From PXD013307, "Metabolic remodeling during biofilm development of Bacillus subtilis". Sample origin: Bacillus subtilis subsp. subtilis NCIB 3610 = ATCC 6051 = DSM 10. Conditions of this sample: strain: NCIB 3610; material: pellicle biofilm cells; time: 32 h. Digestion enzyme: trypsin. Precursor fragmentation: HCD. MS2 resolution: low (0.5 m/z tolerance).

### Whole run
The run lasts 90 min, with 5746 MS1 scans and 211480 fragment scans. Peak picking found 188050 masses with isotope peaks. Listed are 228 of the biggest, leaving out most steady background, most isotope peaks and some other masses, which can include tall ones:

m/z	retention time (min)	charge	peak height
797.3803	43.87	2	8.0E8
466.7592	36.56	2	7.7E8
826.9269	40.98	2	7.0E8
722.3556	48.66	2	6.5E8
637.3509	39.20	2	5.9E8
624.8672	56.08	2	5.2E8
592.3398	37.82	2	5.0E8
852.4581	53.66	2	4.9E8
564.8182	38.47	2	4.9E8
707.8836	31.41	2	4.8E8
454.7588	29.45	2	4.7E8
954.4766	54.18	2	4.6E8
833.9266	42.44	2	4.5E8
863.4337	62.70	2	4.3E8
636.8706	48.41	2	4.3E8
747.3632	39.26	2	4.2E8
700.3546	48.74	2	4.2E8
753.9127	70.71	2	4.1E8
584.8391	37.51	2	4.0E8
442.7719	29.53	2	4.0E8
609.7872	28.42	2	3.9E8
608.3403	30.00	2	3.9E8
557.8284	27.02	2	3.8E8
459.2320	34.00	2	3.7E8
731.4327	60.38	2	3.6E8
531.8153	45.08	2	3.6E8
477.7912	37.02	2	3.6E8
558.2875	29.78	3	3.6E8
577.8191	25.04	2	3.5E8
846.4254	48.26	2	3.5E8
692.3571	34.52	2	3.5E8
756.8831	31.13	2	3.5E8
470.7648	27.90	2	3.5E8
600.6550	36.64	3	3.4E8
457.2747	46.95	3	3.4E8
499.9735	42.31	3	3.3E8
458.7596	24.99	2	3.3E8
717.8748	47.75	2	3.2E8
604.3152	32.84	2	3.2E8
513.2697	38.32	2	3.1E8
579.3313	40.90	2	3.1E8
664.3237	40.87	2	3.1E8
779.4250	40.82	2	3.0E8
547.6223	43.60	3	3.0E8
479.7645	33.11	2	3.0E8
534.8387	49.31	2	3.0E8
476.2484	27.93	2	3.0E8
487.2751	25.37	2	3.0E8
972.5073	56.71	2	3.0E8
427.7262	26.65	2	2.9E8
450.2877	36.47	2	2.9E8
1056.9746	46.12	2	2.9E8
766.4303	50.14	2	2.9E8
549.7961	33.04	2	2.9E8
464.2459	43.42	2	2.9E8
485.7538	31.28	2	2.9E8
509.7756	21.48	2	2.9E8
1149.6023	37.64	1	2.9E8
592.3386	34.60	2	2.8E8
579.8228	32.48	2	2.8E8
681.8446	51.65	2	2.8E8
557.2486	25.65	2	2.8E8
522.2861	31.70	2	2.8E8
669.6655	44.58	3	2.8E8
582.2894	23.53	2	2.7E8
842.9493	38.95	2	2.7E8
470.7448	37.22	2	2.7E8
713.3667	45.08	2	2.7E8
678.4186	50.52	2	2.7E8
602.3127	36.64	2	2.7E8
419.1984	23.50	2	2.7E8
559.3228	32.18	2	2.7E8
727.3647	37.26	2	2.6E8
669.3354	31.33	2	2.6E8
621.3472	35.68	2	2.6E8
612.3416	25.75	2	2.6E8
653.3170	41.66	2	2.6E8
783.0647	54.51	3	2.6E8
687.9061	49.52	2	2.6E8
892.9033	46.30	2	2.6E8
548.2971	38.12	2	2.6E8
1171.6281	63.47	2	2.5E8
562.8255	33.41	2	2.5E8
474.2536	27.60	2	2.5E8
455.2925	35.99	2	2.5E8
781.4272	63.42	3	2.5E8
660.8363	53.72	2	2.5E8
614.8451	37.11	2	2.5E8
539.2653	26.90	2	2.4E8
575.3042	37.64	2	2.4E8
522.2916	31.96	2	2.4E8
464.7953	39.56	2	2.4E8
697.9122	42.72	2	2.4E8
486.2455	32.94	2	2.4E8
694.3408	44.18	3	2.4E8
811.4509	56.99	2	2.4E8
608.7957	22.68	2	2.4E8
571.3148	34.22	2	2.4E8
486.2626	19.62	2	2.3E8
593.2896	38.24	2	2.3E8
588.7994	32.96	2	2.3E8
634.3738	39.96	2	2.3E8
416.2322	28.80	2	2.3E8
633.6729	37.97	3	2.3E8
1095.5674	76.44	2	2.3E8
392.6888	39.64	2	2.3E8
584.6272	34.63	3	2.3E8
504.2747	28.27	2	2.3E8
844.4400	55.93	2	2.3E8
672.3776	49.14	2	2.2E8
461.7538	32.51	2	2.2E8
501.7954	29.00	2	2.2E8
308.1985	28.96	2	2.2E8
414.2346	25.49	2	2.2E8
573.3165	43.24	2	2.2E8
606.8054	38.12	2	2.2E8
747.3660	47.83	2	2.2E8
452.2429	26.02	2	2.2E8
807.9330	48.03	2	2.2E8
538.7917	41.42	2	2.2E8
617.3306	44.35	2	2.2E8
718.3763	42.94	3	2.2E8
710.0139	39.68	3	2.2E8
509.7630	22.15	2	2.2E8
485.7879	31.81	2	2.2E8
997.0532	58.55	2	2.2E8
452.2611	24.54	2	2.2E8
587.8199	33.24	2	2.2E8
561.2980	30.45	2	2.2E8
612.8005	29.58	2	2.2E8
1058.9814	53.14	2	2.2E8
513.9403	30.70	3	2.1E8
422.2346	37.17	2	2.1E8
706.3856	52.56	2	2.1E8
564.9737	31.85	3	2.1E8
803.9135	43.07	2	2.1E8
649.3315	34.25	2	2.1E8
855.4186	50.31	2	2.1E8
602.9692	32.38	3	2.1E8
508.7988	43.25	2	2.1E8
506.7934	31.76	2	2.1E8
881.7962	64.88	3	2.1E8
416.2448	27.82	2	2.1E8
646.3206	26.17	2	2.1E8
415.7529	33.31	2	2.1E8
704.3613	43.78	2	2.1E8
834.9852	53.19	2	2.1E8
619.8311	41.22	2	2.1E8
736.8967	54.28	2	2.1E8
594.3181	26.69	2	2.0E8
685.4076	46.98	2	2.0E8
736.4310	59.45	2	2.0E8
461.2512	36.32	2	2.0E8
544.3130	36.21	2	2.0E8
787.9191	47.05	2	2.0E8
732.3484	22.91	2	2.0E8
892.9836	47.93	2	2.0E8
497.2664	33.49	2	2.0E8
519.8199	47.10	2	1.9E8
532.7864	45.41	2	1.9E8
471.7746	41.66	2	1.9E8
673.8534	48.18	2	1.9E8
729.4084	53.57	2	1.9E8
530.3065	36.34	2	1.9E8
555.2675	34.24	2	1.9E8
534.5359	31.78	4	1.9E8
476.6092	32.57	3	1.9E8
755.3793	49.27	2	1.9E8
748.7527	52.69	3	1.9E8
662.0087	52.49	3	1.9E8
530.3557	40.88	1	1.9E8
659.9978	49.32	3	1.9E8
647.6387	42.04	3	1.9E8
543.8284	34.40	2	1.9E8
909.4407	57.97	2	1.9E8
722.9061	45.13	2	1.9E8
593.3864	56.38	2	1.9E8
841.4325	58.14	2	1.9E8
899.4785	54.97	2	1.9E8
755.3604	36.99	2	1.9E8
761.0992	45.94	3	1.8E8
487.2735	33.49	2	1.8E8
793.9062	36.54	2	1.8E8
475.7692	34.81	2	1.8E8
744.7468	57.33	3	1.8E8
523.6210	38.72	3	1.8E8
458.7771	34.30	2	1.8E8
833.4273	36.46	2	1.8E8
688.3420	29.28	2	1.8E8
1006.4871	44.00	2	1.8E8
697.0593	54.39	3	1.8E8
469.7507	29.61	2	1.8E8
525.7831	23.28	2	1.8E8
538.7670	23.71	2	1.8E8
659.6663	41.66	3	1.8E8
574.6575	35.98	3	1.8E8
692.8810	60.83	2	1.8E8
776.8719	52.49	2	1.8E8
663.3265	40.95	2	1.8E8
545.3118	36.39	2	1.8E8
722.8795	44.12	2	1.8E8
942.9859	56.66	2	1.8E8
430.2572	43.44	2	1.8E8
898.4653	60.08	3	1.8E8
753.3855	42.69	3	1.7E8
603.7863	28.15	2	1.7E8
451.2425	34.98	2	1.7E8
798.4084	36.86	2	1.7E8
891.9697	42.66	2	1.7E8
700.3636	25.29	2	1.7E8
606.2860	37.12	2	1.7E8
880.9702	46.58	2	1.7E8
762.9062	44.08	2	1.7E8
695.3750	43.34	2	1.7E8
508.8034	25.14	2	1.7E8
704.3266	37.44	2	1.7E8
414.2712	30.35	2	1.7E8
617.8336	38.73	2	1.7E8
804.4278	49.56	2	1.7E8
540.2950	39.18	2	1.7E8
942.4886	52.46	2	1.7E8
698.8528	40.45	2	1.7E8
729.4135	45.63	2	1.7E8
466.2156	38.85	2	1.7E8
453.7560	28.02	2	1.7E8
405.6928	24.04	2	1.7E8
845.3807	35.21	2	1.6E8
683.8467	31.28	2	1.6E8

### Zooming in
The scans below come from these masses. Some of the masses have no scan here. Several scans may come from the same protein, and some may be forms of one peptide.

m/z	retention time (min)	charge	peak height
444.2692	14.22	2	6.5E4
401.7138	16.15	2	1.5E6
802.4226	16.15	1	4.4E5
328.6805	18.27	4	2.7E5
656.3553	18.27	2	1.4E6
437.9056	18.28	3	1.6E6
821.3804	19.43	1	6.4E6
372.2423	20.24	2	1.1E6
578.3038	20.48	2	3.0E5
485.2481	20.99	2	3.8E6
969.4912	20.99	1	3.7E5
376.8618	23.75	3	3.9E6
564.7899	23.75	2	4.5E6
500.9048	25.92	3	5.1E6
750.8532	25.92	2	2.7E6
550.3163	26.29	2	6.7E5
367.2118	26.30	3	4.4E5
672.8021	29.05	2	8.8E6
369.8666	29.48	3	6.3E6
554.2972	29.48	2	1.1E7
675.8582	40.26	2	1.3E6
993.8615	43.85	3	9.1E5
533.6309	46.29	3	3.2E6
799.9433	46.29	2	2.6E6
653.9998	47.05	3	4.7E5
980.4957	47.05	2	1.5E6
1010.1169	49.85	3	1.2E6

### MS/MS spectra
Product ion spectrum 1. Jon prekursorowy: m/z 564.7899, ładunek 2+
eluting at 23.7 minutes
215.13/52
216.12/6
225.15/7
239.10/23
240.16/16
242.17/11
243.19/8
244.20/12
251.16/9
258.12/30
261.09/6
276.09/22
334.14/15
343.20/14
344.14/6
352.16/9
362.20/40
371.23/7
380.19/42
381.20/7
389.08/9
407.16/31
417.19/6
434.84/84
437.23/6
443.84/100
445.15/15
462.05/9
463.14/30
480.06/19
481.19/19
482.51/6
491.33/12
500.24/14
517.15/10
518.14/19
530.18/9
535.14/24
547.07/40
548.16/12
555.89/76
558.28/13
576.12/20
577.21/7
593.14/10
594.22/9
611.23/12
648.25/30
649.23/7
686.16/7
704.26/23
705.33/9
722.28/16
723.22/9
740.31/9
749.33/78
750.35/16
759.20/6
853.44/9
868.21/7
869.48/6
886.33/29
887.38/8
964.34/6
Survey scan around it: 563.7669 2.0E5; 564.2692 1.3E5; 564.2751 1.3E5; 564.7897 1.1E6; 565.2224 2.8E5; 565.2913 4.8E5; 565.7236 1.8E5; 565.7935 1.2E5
Putative peptide: ELHTIQMEK, probability 0.99
Protein: Glutamate synthase [NADPH] small chain (gltB, O34399)
Ions assigned:
276.09 y2
407.16 y3
535.14 y4
648.25 y5
749.33 y6
886.33 y7
443.84 y7^2+
500.24 y8^2+
380.19 b3
481.19 b4
722.28 b6
853.44 b7
258.12 y2-H2O
389.08 y3-H2O
517.15 y4-H2O
518.14 y4-NH3
869.48 y7-NH3
225.15 b2-H2O
463.14 b4-H2O
704.26 b6-H2O
964.34 b8-H2O
215.13 a2
352.16 a3
555.89 precursor-H2O^2+
381.20 b3 isotope
649.23 y5 isotope
723.22 b6 isotope
750.35 y6 isotope
887.38 y7 isotope

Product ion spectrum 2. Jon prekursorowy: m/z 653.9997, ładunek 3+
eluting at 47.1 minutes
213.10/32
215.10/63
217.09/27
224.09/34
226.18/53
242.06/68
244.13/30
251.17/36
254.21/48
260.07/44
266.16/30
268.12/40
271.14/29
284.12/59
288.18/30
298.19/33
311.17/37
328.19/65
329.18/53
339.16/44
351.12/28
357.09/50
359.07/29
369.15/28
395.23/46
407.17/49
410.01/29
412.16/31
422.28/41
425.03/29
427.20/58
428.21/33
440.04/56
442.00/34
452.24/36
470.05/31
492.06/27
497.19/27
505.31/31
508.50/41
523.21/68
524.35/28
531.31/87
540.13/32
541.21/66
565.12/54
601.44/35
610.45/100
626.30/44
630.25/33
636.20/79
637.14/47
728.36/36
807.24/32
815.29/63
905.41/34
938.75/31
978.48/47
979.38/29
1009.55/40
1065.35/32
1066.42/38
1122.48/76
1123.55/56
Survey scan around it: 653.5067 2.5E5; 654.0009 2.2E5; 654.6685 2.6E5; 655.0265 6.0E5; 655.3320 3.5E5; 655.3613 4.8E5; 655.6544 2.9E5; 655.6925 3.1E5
Putative peptide: DVIVIGGGDTGADC[Carbamidomethyl]VATALR, probability 0.99
Protein: Glutamate synthase [NADPH] small chain (gltB, O34399)
Ions assigned:
288.18 y2
359.07 y3
531.31 y5
630.25 y6
905.41 y8
215.10 b2
328.19 b3
427.20 b4
271.14 y2-NH3

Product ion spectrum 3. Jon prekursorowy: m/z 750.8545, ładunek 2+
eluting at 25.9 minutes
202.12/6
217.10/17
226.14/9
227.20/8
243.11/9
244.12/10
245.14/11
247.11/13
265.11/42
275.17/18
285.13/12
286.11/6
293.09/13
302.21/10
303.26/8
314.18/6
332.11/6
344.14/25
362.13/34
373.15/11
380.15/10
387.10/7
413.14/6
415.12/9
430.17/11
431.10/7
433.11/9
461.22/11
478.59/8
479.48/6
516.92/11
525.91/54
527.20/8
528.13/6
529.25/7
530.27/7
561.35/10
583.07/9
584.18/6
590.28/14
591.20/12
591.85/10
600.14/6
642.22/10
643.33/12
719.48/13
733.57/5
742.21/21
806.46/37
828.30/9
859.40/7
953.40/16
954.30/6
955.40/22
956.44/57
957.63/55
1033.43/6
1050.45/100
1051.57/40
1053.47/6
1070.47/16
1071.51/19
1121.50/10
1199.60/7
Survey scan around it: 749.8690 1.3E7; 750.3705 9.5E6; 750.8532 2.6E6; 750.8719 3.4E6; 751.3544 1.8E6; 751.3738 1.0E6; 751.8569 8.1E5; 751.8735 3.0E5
Putative peptide: EYSAPFSEEASKR, probability 0.99
Protein: Glutamate synthase [NADPH] small chain (gltB, O34399)
Ions assigned:
461.22 y4
590.28 y5
719.48 y6
806.46 y7
953.40 y8
1050.45 y9
525.91 y9^2+
1121.50 y10
561.35 y10^2+
293.09 b2
380.15 b3
285.13 y2-H2O
373.15 y3-NH3
1033.43 y9-NH3
275.17 b2-H2O
362.13 b3-H2O
433.11 b4-H2O
530.27 b5-H2O
265.11 a2
954.30 y8 isotope
1051.57 y9 isotope

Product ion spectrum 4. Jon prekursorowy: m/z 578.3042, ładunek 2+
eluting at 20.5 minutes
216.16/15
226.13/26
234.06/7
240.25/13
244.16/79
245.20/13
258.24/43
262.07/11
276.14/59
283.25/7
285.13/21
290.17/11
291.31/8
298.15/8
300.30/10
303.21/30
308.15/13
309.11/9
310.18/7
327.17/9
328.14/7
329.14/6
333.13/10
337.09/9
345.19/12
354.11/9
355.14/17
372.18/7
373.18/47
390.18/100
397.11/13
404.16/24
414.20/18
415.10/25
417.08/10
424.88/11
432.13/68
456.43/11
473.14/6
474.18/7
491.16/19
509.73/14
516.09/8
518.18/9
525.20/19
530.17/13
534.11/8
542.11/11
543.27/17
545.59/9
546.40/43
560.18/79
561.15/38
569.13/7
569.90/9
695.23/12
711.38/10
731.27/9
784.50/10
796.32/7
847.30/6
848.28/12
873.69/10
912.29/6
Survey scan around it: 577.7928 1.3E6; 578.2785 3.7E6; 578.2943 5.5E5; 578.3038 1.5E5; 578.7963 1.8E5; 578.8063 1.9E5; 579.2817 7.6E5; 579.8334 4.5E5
Putative peptide: none found

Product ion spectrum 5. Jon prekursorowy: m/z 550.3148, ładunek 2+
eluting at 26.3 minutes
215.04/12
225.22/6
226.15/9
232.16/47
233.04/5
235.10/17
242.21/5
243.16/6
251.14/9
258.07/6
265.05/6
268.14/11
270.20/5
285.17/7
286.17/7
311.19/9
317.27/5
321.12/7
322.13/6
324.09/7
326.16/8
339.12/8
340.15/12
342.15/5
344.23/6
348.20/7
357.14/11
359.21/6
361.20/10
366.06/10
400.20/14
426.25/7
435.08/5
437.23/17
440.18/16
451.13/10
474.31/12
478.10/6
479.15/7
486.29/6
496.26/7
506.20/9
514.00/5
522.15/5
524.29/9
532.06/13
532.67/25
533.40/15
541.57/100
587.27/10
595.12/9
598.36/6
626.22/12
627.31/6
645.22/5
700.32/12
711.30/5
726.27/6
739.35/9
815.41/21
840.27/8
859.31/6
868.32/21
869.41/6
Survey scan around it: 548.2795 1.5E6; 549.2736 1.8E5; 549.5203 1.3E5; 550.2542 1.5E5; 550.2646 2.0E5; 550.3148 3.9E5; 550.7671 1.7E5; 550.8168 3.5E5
Putative peptide: QRDLLIEGR, probability 0.99
Protein: Glutamate synthase [NADPH] small chain (gltB, O34399)
Ions assigned:
232.16 y2
361.20 y3
474.31 y4
587.27 y5
700.32 y6
815.41 y7
285.17 b2
400.20 b3
626.22 b5
739.35 b6
868.32 b7
215.04 y2-NH3
268.14 b2-NH3
496.26 b4-NH3
598.36 a5
541.57 precursor-H2O^2+
627.31 b5 isotope
869.41 b7 isotope

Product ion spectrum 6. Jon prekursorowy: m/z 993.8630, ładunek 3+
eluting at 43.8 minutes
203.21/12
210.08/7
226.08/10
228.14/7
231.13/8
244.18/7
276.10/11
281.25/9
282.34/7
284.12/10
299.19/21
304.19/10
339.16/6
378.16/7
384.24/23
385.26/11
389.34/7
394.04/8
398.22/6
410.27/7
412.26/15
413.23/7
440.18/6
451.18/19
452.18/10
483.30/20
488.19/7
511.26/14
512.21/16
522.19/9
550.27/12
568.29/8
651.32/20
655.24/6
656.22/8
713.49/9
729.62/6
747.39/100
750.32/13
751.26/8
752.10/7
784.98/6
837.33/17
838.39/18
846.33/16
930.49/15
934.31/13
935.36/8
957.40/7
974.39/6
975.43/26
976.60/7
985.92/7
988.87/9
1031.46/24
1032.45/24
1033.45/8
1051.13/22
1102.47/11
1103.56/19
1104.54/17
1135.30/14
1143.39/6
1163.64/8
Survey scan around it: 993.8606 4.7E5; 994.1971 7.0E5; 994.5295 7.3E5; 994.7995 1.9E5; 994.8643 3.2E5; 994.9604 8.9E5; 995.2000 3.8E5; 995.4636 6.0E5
Putative peptide: KVAIVGSGPAGLASADQLNQAGHSVTVFER, probability 0.99
Protein: Glutamate synthase [NADPH] small chain (gltB, O34399)
Ions assigned:
304.19 y2
451.18 y3
226.08 y3^2+
550.27 y4
651.32 y5
750.32 y6
837.33 y7
974.39 y8
1031.46 y9
1102.47 y10
228.14 b2
299.19 b3
412.26 b4
511.26 b5
568.29 b6
655.24 b7
975.43 b21^2+
957.40 y8-NH3
210.08 b2-H2O
281.25 b3-H2O
1103.56 b13-H2O
384.24 a4
483.30 a5
751.26 y6 isotope

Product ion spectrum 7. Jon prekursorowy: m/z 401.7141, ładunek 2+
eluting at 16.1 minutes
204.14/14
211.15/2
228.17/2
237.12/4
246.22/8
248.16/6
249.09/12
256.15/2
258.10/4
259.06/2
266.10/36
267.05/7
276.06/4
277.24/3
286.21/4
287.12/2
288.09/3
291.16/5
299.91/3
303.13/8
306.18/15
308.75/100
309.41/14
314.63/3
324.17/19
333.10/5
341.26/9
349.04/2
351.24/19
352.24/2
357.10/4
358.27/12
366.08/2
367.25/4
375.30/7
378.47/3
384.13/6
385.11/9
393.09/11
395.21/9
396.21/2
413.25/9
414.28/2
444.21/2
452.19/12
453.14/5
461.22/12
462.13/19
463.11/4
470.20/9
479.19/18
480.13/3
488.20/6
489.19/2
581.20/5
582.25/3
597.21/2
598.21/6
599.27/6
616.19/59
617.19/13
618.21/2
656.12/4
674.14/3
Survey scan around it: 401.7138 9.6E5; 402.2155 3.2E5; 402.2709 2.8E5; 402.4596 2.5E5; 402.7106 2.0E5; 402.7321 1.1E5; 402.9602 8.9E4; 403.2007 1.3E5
Putative peptide: SVHQFGK, probability 0.99
Protein: Glutamate synthase [NADPH] small chain (gltB, O34399)
Ions assigned:
204.14 y2
351.24 y3
479.19 y4
616.19 y5
308.75 y5^2+
358.27 y6^2+
324.17 b3
452.19 b4
461.22 y4-H2O
306.18 b3-H2O
352.24 y3 isotope
453.14 b4 isotope
480.13 y4 isotope
617.19 y5 isotope

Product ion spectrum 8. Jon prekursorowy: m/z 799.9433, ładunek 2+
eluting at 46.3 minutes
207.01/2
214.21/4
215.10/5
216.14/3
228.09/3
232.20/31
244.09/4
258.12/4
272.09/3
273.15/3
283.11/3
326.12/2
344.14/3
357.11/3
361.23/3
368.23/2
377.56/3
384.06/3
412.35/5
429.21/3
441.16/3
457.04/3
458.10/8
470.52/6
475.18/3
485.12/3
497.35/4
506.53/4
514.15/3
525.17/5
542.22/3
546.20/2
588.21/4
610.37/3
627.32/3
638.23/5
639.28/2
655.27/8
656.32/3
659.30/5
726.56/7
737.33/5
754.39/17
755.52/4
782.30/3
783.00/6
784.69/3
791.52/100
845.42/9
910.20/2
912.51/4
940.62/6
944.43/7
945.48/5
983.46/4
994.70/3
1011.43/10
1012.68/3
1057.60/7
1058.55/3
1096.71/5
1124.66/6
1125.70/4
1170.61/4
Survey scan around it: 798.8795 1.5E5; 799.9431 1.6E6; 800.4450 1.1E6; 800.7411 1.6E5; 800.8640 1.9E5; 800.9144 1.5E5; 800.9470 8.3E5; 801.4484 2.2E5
Putative peptide: RGQSLIVWAINEGR, probability 0.99
Protein: Glutamate synthase [NADPH] small chain (gltB, O34399)
Ions assigned:
232.20 y2
361.23 y3
475.18 y4
588.21 y5
659.30 y6
845.42 y7
944.43 y8
1057.60 y9
1170.61 y10
429.21 b4
542.22 b5
655.27 b6
754.39 b7
940.62 b8
1011.43 b9
1124.66 b10
215.10 y2-NH3
344.14 y3-NH3
458.10 y4-NH3
525.17 b5-NH3
638.23 b6-NH3
737.33 b7-NH3
627.32 a6
639.28 b6-NH3 isotope
656.32 b6 isotope
755.52 b7 isotope
945.48 y8 isotope
1058.55 y9 isotope
1125.70 b10 isotope

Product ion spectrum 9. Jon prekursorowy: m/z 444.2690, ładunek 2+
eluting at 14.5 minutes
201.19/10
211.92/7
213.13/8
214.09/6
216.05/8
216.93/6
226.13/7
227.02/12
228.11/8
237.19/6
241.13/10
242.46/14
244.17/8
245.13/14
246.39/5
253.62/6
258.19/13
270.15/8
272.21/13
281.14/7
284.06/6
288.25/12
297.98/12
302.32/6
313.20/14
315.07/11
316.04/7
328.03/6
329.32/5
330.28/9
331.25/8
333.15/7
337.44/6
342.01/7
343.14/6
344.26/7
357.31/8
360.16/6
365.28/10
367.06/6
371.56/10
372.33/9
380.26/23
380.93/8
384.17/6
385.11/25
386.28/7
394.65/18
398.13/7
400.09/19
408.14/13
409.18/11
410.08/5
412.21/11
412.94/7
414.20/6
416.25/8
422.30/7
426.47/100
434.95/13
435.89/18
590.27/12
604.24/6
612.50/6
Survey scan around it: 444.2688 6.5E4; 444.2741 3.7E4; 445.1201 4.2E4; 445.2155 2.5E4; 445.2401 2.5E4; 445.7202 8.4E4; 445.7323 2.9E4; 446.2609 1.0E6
Putative peptide: unidentified

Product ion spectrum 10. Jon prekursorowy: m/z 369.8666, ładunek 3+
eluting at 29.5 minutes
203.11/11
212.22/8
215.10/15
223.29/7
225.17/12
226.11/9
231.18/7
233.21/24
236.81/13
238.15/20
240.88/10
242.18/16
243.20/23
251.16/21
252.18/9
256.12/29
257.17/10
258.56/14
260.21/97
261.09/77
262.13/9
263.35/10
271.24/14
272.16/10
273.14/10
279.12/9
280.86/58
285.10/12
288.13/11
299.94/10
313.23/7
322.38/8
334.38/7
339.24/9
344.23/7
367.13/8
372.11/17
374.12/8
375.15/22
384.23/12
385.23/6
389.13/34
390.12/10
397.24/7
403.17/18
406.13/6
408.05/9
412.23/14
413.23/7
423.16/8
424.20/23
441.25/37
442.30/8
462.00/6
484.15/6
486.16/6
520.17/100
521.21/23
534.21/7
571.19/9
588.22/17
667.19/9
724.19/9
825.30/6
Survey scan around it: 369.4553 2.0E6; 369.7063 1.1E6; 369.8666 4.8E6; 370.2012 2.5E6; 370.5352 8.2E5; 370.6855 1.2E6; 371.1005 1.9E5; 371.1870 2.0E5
Putative peptide: GKPTGFMEIK, probability 0.99
Protein: Glutamate synthase [NADPH] small chain (gltB, O34399)
Ions assigned:
260.21 y2
389.13 y3
520.17 y4
667.19 y5
334.38 y5^2+
724.19 y6
825.30 y7
384.23 b4
441.25 b5
588.22 b6
372.11 y3-NH3
367.13 b4-NH3
423.16 b5-H2O
212.22 b5-H2O^2+
390.12 y3 isotope
442.30 b5 isotope
521.21 y4 isotope

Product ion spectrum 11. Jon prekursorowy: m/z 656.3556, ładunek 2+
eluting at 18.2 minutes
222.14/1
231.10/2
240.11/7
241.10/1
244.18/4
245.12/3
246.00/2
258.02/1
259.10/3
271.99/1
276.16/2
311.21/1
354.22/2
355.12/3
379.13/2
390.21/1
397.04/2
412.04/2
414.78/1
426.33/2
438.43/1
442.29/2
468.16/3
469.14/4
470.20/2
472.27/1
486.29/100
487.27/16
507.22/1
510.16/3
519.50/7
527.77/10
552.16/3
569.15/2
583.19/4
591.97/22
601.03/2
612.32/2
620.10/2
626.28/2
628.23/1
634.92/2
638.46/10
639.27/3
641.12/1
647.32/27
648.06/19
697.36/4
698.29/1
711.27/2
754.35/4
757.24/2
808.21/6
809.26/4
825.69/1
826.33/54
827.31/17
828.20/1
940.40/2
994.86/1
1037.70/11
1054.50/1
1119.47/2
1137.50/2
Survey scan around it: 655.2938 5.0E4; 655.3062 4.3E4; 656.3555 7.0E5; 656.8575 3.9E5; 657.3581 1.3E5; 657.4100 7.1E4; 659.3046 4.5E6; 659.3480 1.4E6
Putative peptide: EKPAERDPLTR, probability 0.99
Protein: Glutamate synthase [NADPH] small chain (gltB, O34399)
Ions assigned:
486.29 y4
379.13 y6^2+
527.77 y9^2+
591.97 y10^2+
355.12 b3
826.33 b7
259.10 y2-NH3
468.16 y4-H2O
469.14 y4-NH3
583.19 y5-H2O
240.11 b2-H2O
808.21 b7-H2O
1119.47 b10-H2O
647.32 precursor-H2O^2+
487.27 y4 isotope
827.31 b7 isotope

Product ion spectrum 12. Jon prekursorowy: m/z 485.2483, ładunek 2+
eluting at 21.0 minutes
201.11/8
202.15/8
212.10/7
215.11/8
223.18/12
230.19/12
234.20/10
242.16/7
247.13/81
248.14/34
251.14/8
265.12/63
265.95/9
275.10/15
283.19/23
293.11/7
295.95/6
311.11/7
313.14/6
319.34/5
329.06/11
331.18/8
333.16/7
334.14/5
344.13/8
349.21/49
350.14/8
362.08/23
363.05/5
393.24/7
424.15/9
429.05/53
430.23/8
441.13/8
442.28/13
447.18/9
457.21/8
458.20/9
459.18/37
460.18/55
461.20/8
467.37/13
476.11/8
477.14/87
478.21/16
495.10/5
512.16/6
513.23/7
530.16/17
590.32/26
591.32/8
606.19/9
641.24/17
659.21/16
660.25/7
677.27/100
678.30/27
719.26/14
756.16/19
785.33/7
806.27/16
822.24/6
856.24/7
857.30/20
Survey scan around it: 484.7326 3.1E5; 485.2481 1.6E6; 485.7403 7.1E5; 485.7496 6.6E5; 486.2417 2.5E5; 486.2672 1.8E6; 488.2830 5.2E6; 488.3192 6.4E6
Putative peptide: EYSIQTTK, probability 0.90
Protein: Glutamate synthase [NADPH] small chain (gltB, O34399)
Ions assigned:
248.14 y2
349.21 y3
477.14 y4
590.32 y5
677.27 y6
293.11 b2
331.18 y3-H2O
460.18 y4-NH3
275.10 b2-H2O
362.08 b3-H2O
806.27 b7-NH3
265.12 a2
350.14 y3 isotope
461.20 y4-NH3 isotope
478.21 y4 isotope
591.32 y5 isotope
678.30 y6 isotope

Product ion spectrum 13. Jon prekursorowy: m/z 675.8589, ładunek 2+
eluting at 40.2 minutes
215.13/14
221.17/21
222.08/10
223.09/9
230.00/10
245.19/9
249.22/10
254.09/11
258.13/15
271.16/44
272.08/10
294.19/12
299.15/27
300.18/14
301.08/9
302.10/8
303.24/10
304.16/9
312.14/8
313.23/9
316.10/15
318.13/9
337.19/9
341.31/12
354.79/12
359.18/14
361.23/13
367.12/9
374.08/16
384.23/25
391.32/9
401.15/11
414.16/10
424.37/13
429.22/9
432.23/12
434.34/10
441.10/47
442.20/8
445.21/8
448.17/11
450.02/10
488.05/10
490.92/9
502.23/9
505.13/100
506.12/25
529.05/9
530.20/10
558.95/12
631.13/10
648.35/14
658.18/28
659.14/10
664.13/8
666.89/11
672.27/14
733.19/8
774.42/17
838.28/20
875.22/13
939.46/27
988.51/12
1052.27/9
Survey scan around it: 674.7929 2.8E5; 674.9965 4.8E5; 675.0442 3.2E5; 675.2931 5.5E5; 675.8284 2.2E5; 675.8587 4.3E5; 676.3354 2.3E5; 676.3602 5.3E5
Putative peptide: AGGLLTYGIPNM[Oxidation]K, probability 0.98
Protein: Glutamate synthase [NADPH] small chain (gltB, O34399)
Ions assigned:
294.19 y2
505.13 y4
838.28 y7
939.46 y8
299.15 b4
733.19 b8
271.16 a4
384.23 a5
666.89 precursor-H2O^2+
506.12 y4 isotope

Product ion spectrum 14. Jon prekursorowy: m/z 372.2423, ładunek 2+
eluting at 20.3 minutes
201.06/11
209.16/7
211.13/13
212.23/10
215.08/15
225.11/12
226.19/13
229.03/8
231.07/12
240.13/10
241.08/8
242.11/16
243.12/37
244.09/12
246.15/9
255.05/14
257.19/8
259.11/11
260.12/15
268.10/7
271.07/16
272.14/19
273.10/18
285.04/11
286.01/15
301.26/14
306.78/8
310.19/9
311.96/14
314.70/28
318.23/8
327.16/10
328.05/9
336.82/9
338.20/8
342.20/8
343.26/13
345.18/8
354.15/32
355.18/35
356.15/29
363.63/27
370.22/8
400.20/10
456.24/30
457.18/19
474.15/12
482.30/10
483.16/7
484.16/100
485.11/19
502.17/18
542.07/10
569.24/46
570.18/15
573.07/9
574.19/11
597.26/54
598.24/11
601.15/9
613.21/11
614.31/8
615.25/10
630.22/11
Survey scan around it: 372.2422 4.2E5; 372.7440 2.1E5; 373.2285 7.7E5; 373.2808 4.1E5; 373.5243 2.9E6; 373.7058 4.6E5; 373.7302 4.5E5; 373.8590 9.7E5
Putative peptide: no peptide assigned

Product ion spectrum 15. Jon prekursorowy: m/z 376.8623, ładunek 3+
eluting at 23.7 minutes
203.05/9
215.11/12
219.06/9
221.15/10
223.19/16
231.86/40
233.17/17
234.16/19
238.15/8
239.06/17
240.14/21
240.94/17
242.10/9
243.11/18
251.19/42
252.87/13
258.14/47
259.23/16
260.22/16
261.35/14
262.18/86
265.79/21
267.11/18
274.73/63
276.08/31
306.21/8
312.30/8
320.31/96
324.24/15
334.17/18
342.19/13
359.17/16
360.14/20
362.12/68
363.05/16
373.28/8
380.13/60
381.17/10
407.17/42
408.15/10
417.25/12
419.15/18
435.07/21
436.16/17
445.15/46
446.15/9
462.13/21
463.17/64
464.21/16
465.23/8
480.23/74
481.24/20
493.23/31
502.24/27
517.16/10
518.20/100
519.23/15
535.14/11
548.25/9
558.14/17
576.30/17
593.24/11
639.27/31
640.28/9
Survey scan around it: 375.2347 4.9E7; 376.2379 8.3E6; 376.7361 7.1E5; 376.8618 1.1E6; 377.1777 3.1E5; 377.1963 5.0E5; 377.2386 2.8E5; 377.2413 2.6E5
The same neutral mass as scan 1, at another charge and at about the same time. The peaks in common include that scan's b3, y2, y3 and y4.
Putative peptide: ELHTIQMEK, probability 0.99
Protein: Glutamate synthase [NADPH] small chain (gltB, O34399)
Ions assigned:
276.08 y2
407.17 y3
535.14 y4
243.11 b2
380.13 b3
215.11 a2
362.12 b3-H2O or b6^2+
381.17 b3 isotope
408.15 y3 isotope

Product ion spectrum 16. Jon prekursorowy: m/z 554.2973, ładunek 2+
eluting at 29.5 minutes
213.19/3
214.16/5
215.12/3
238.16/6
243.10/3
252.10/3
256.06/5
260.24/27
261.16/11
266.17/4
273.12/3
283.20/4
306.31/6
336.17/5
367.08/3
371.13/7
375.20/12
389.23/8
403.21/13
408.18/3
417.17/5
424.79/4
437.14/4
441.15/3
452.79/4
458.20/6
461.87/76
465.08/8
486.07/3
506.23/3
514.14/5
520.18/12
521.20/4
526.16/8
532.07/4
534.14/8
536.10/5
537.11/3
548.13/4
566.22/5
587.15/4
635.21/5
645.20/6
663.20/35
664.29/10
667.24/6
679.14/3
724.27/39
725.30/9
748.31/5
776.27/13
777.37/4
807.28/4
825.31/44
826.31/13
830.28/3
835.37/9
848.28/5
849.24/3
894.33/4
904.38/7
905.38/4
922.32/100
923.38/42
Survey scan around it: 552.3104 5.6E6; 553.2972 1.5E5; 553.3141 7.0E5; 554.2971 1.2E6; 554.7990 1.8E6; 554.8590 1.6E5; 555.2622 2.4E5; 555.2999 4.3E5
The same neutral mass as scan 10, in a different charge state and at about the same time. Shared peaks include scan 10's b5, y2, y3, y4, y5, y6 and y7.
Putative peptide: GKPTGFMEIK, probability 0.99
Protein: Glutamate synthase [NADPH] small chain (gltB, O34399)
Ions assigned:
260.24 y2
389.23 y3
520.18 y4
667.24 y5
724.27 y6
825.31 y7
922.32 y8
461.87 y8^2+
283.20 b3
441.15 b5
848.28 b8
243.10 y2-NH3
371.13 y3-H2O
807.28 y7-H2O
904.38 y8-H2O
367.08 b4-NH3
830.28 b8-H2O
521.20 y4 isotope
725.30 y6 isotope
826.31 y7 isotope
849.24 b8 isotope
923.38 y8 isotope

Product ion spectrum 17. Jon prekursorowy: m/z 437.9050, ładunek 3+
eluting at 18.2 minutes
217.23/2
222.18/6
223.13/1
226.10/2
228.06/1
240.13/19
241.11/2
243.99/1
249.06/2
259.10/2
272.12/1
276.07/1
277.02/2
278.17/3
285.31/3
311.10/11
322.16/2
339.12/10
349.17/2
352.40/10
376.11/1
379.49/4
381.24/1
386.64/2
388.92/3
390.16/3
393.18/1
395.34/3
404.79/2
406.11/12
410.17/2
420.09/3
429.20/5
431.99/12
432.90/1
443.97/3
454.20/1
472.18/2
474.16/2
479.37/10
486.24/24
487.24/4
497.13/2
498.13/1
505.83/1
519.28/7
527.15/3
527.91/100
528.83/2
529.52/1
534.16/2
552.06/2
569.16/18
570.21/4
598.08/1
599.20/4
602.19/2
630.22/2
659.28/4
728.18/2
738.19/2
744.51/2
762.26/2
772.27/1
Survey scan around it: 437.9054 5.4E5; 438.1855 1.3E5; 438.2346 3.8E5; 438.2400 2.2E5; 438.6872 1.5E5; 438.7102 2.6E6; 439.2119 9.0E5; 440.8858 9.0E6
Same neutral mass as scan 11, in a different charge state and at about the same time. Shared peaks include scan 11's y4, y6^2+ and y9^2+.
Putative peptide: EKPAERDPLTR, probability 0.99
Protein: Glutamate synthase [NADPH] small chain (gltB, O34399)
Ions assigned:
486.24 y4
379.49 y6^2+
443.97 y7^2+
479.37 y8^2+
527.91 y9^2+
352.40 y9^3+
278.17 b5^2+
569.16 b10^2+
240.13 b2-H2O
431.99 precursor-H2O^3+
487.24 y4 isotope

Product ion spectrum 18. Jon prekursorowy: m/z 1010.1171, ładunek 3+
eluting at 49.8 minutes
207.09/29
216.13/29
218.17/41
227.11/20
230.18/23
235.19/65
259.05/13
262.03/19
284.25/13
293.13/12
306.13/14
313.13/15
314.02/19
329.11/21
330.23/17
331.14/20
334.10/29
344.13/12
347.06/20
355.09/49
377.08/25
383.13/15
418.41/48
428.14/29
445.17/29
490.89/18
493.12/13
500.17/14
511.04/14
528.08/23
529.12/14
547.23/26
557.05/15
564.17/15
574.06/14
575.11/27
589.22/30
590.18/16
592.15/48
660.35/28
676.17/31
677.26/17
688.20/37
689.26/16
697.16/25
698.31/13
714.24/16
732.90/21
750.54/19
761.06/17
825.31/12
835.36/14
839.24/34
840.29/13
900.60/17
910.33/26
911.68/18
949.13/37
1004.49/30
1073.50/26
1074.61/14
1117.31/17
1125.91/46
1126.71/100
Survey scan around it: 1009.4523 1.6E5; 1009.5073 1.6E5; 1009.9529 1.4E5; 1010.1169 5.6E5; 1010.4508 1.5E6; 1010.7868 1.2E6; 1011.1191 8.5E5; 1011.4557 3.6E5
Putative peptide: TNDNM[Oxidation]WPEQPHVFTLEYAYEEAEAK, probability 0.99
Protein: Glutamate synthase [NADPH] small chain (gltB, O34399)
Ions assigned:
218.17 y2
347.06 y3
418.41 y4
547.23 y5
676.17 y6
839.24 y7
910.33 y8
1073.50 y9
900.60 y15^2+
949.13 y16^2+
1125.91 y19^2+
216.13 b2
331.14 b3
445.17 b4
592.15 b5
329.11 y3-H2O
313.13 b3-H2O
314.02 b3-NH3
428.14 b4-NH3
575.11 b5-NH3
677.26 y6 isotope
840.29 y7 isotope
1074.61 y9 isotope

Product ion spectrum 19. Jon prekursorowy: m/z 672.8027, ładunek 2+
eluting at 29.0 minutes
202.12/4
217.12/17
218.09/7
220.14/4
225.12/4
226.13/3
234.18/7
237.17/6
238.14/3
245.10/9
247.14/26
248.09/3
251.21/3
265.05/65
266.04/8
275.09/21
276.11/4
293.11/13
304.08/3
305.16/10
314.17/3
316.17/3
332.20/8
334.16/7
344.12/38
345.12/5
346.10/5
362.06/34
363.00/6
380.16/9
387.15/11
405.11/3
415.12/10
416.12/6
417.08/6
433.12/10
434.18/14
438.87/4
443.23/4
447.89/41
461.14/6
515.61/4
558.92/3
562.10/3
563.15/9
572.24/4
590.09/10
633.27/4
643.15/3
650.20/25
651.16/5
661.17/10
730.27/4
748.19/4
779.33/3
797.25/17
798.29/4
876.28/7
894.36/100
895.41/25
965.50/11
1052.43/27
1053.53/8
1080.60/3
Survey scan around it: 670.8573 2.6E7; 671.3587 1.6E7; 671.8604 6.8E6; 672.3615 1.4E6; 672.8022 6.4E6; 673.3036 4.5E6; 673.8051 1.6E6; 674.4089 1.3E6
Compared with scan 3, the neutral mass is about 156.10 Da lighter. The peaks in common include scan 3's b2 and b3. Moved by the same mass: that scan's y4 to 305.16 (y3 here), y5 to 434.18 (y4 here), y6 to 563.15 (y5 here), y7 to 650.20 (y6 here), y8 to 797.25 (y7 here).
Putative peptide: EYSAPFSEEASK, probability 0.99
Protein: Glutamate synthase [NADPH] small chain (gltB, O34399)
Ions assigned:
234.18 y2
305.16 y3
434.18 y4
563.15 y5
650.20 y6
797.25 y7
894.36 y8
447.89 y8^2+
965.50 y9
1052.43 y10
293.11 b2
380.16 b3
217.12 y2-NH3
633.27 y6-NH3
779.33 y7-H2O
876.28 y8-H2O
275.09 b2-H2O
362.06 b3-H2O
433.12 b4-H2O
265.05 a2
363.00 b3-H2O isotope
651.16 y6 isotope
798.29 y7 isotope
895.41 y8 isotope
1053.53 y10 isotope

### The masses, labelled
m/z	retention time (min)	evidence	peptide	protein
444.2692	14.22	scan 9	unknown	-
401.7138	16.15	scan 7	SVHQFGK	gltB
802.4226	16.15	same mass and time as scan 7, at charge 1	SVHQFGK	gltB
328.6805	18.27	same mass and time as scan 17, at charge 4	EKPAERDPLTR	gltB
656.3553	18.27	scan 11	EKPAERDPLTR	gltB
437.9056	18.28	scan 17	EKPAERDPLTR	gltB
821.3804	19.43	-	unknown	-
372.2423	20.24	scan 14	unknown	-
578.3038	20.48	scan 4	unknown	-
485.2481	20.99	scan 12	EYSIQTTK	gltB
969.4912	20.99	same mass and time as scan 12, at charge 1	EYSIQTTK	gltB
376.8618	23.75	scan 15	ELHTIQMEK	gltB
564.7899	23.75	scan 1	ELHTIQMEK	gltB
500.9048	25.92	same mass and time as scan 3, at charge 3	EYSAPFSEEASKR	gltB
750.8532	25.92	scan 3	EYSAPFSEEASKR	gltB
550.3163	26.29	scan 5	QRDLLIEGR	gltB
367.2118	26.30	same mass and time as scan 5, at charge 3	QRDLLIEGR	gltB
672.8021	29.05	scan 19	EYSAPFSEEASK	gltB
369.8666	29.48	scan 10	GKPTGFMEIK	gltB
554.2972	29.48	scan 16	GKPTGFMEIK	gltB
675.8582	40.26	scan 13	AGGLLTYGIPNM[Oxidation]K	gltB
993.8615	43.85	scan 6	KVAIVGSGPAGLASADQLNQAGHSVTVFER	gltB
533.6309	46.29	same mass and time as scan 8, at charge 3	RGQSLIVWAINEGR	gltB
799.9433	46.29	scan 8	RGQSLIVWAINEGR	gltB
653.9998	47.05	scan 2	DVIVIGGGDTGADC[Carbamidomethyl]VATALR	gltB
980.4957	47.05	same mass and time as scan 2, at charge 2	DVIVIGGGDTGADC[Carbamidomethyl]VATALR	gltB
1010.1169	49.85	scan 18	TNDNM[Oxidation]WPEQPHVFTLEYAYEEAEAK	gltB

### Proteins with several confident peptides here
- Scans 1, 2, 3, 5, 6, 7, 8, 10, 11, 12, 13, 15, 16, 17, 18 and 19: 13 peptides of Glutamate synthase [NADPH] small chain (gltB, O34399). These scans cover residues 2-11, 13-23, 29-41, 154-183, 187-199, 250-258, 294-313, 318-324, 333-357, 364-371, 382-390 and 463-476 of its 493 residues.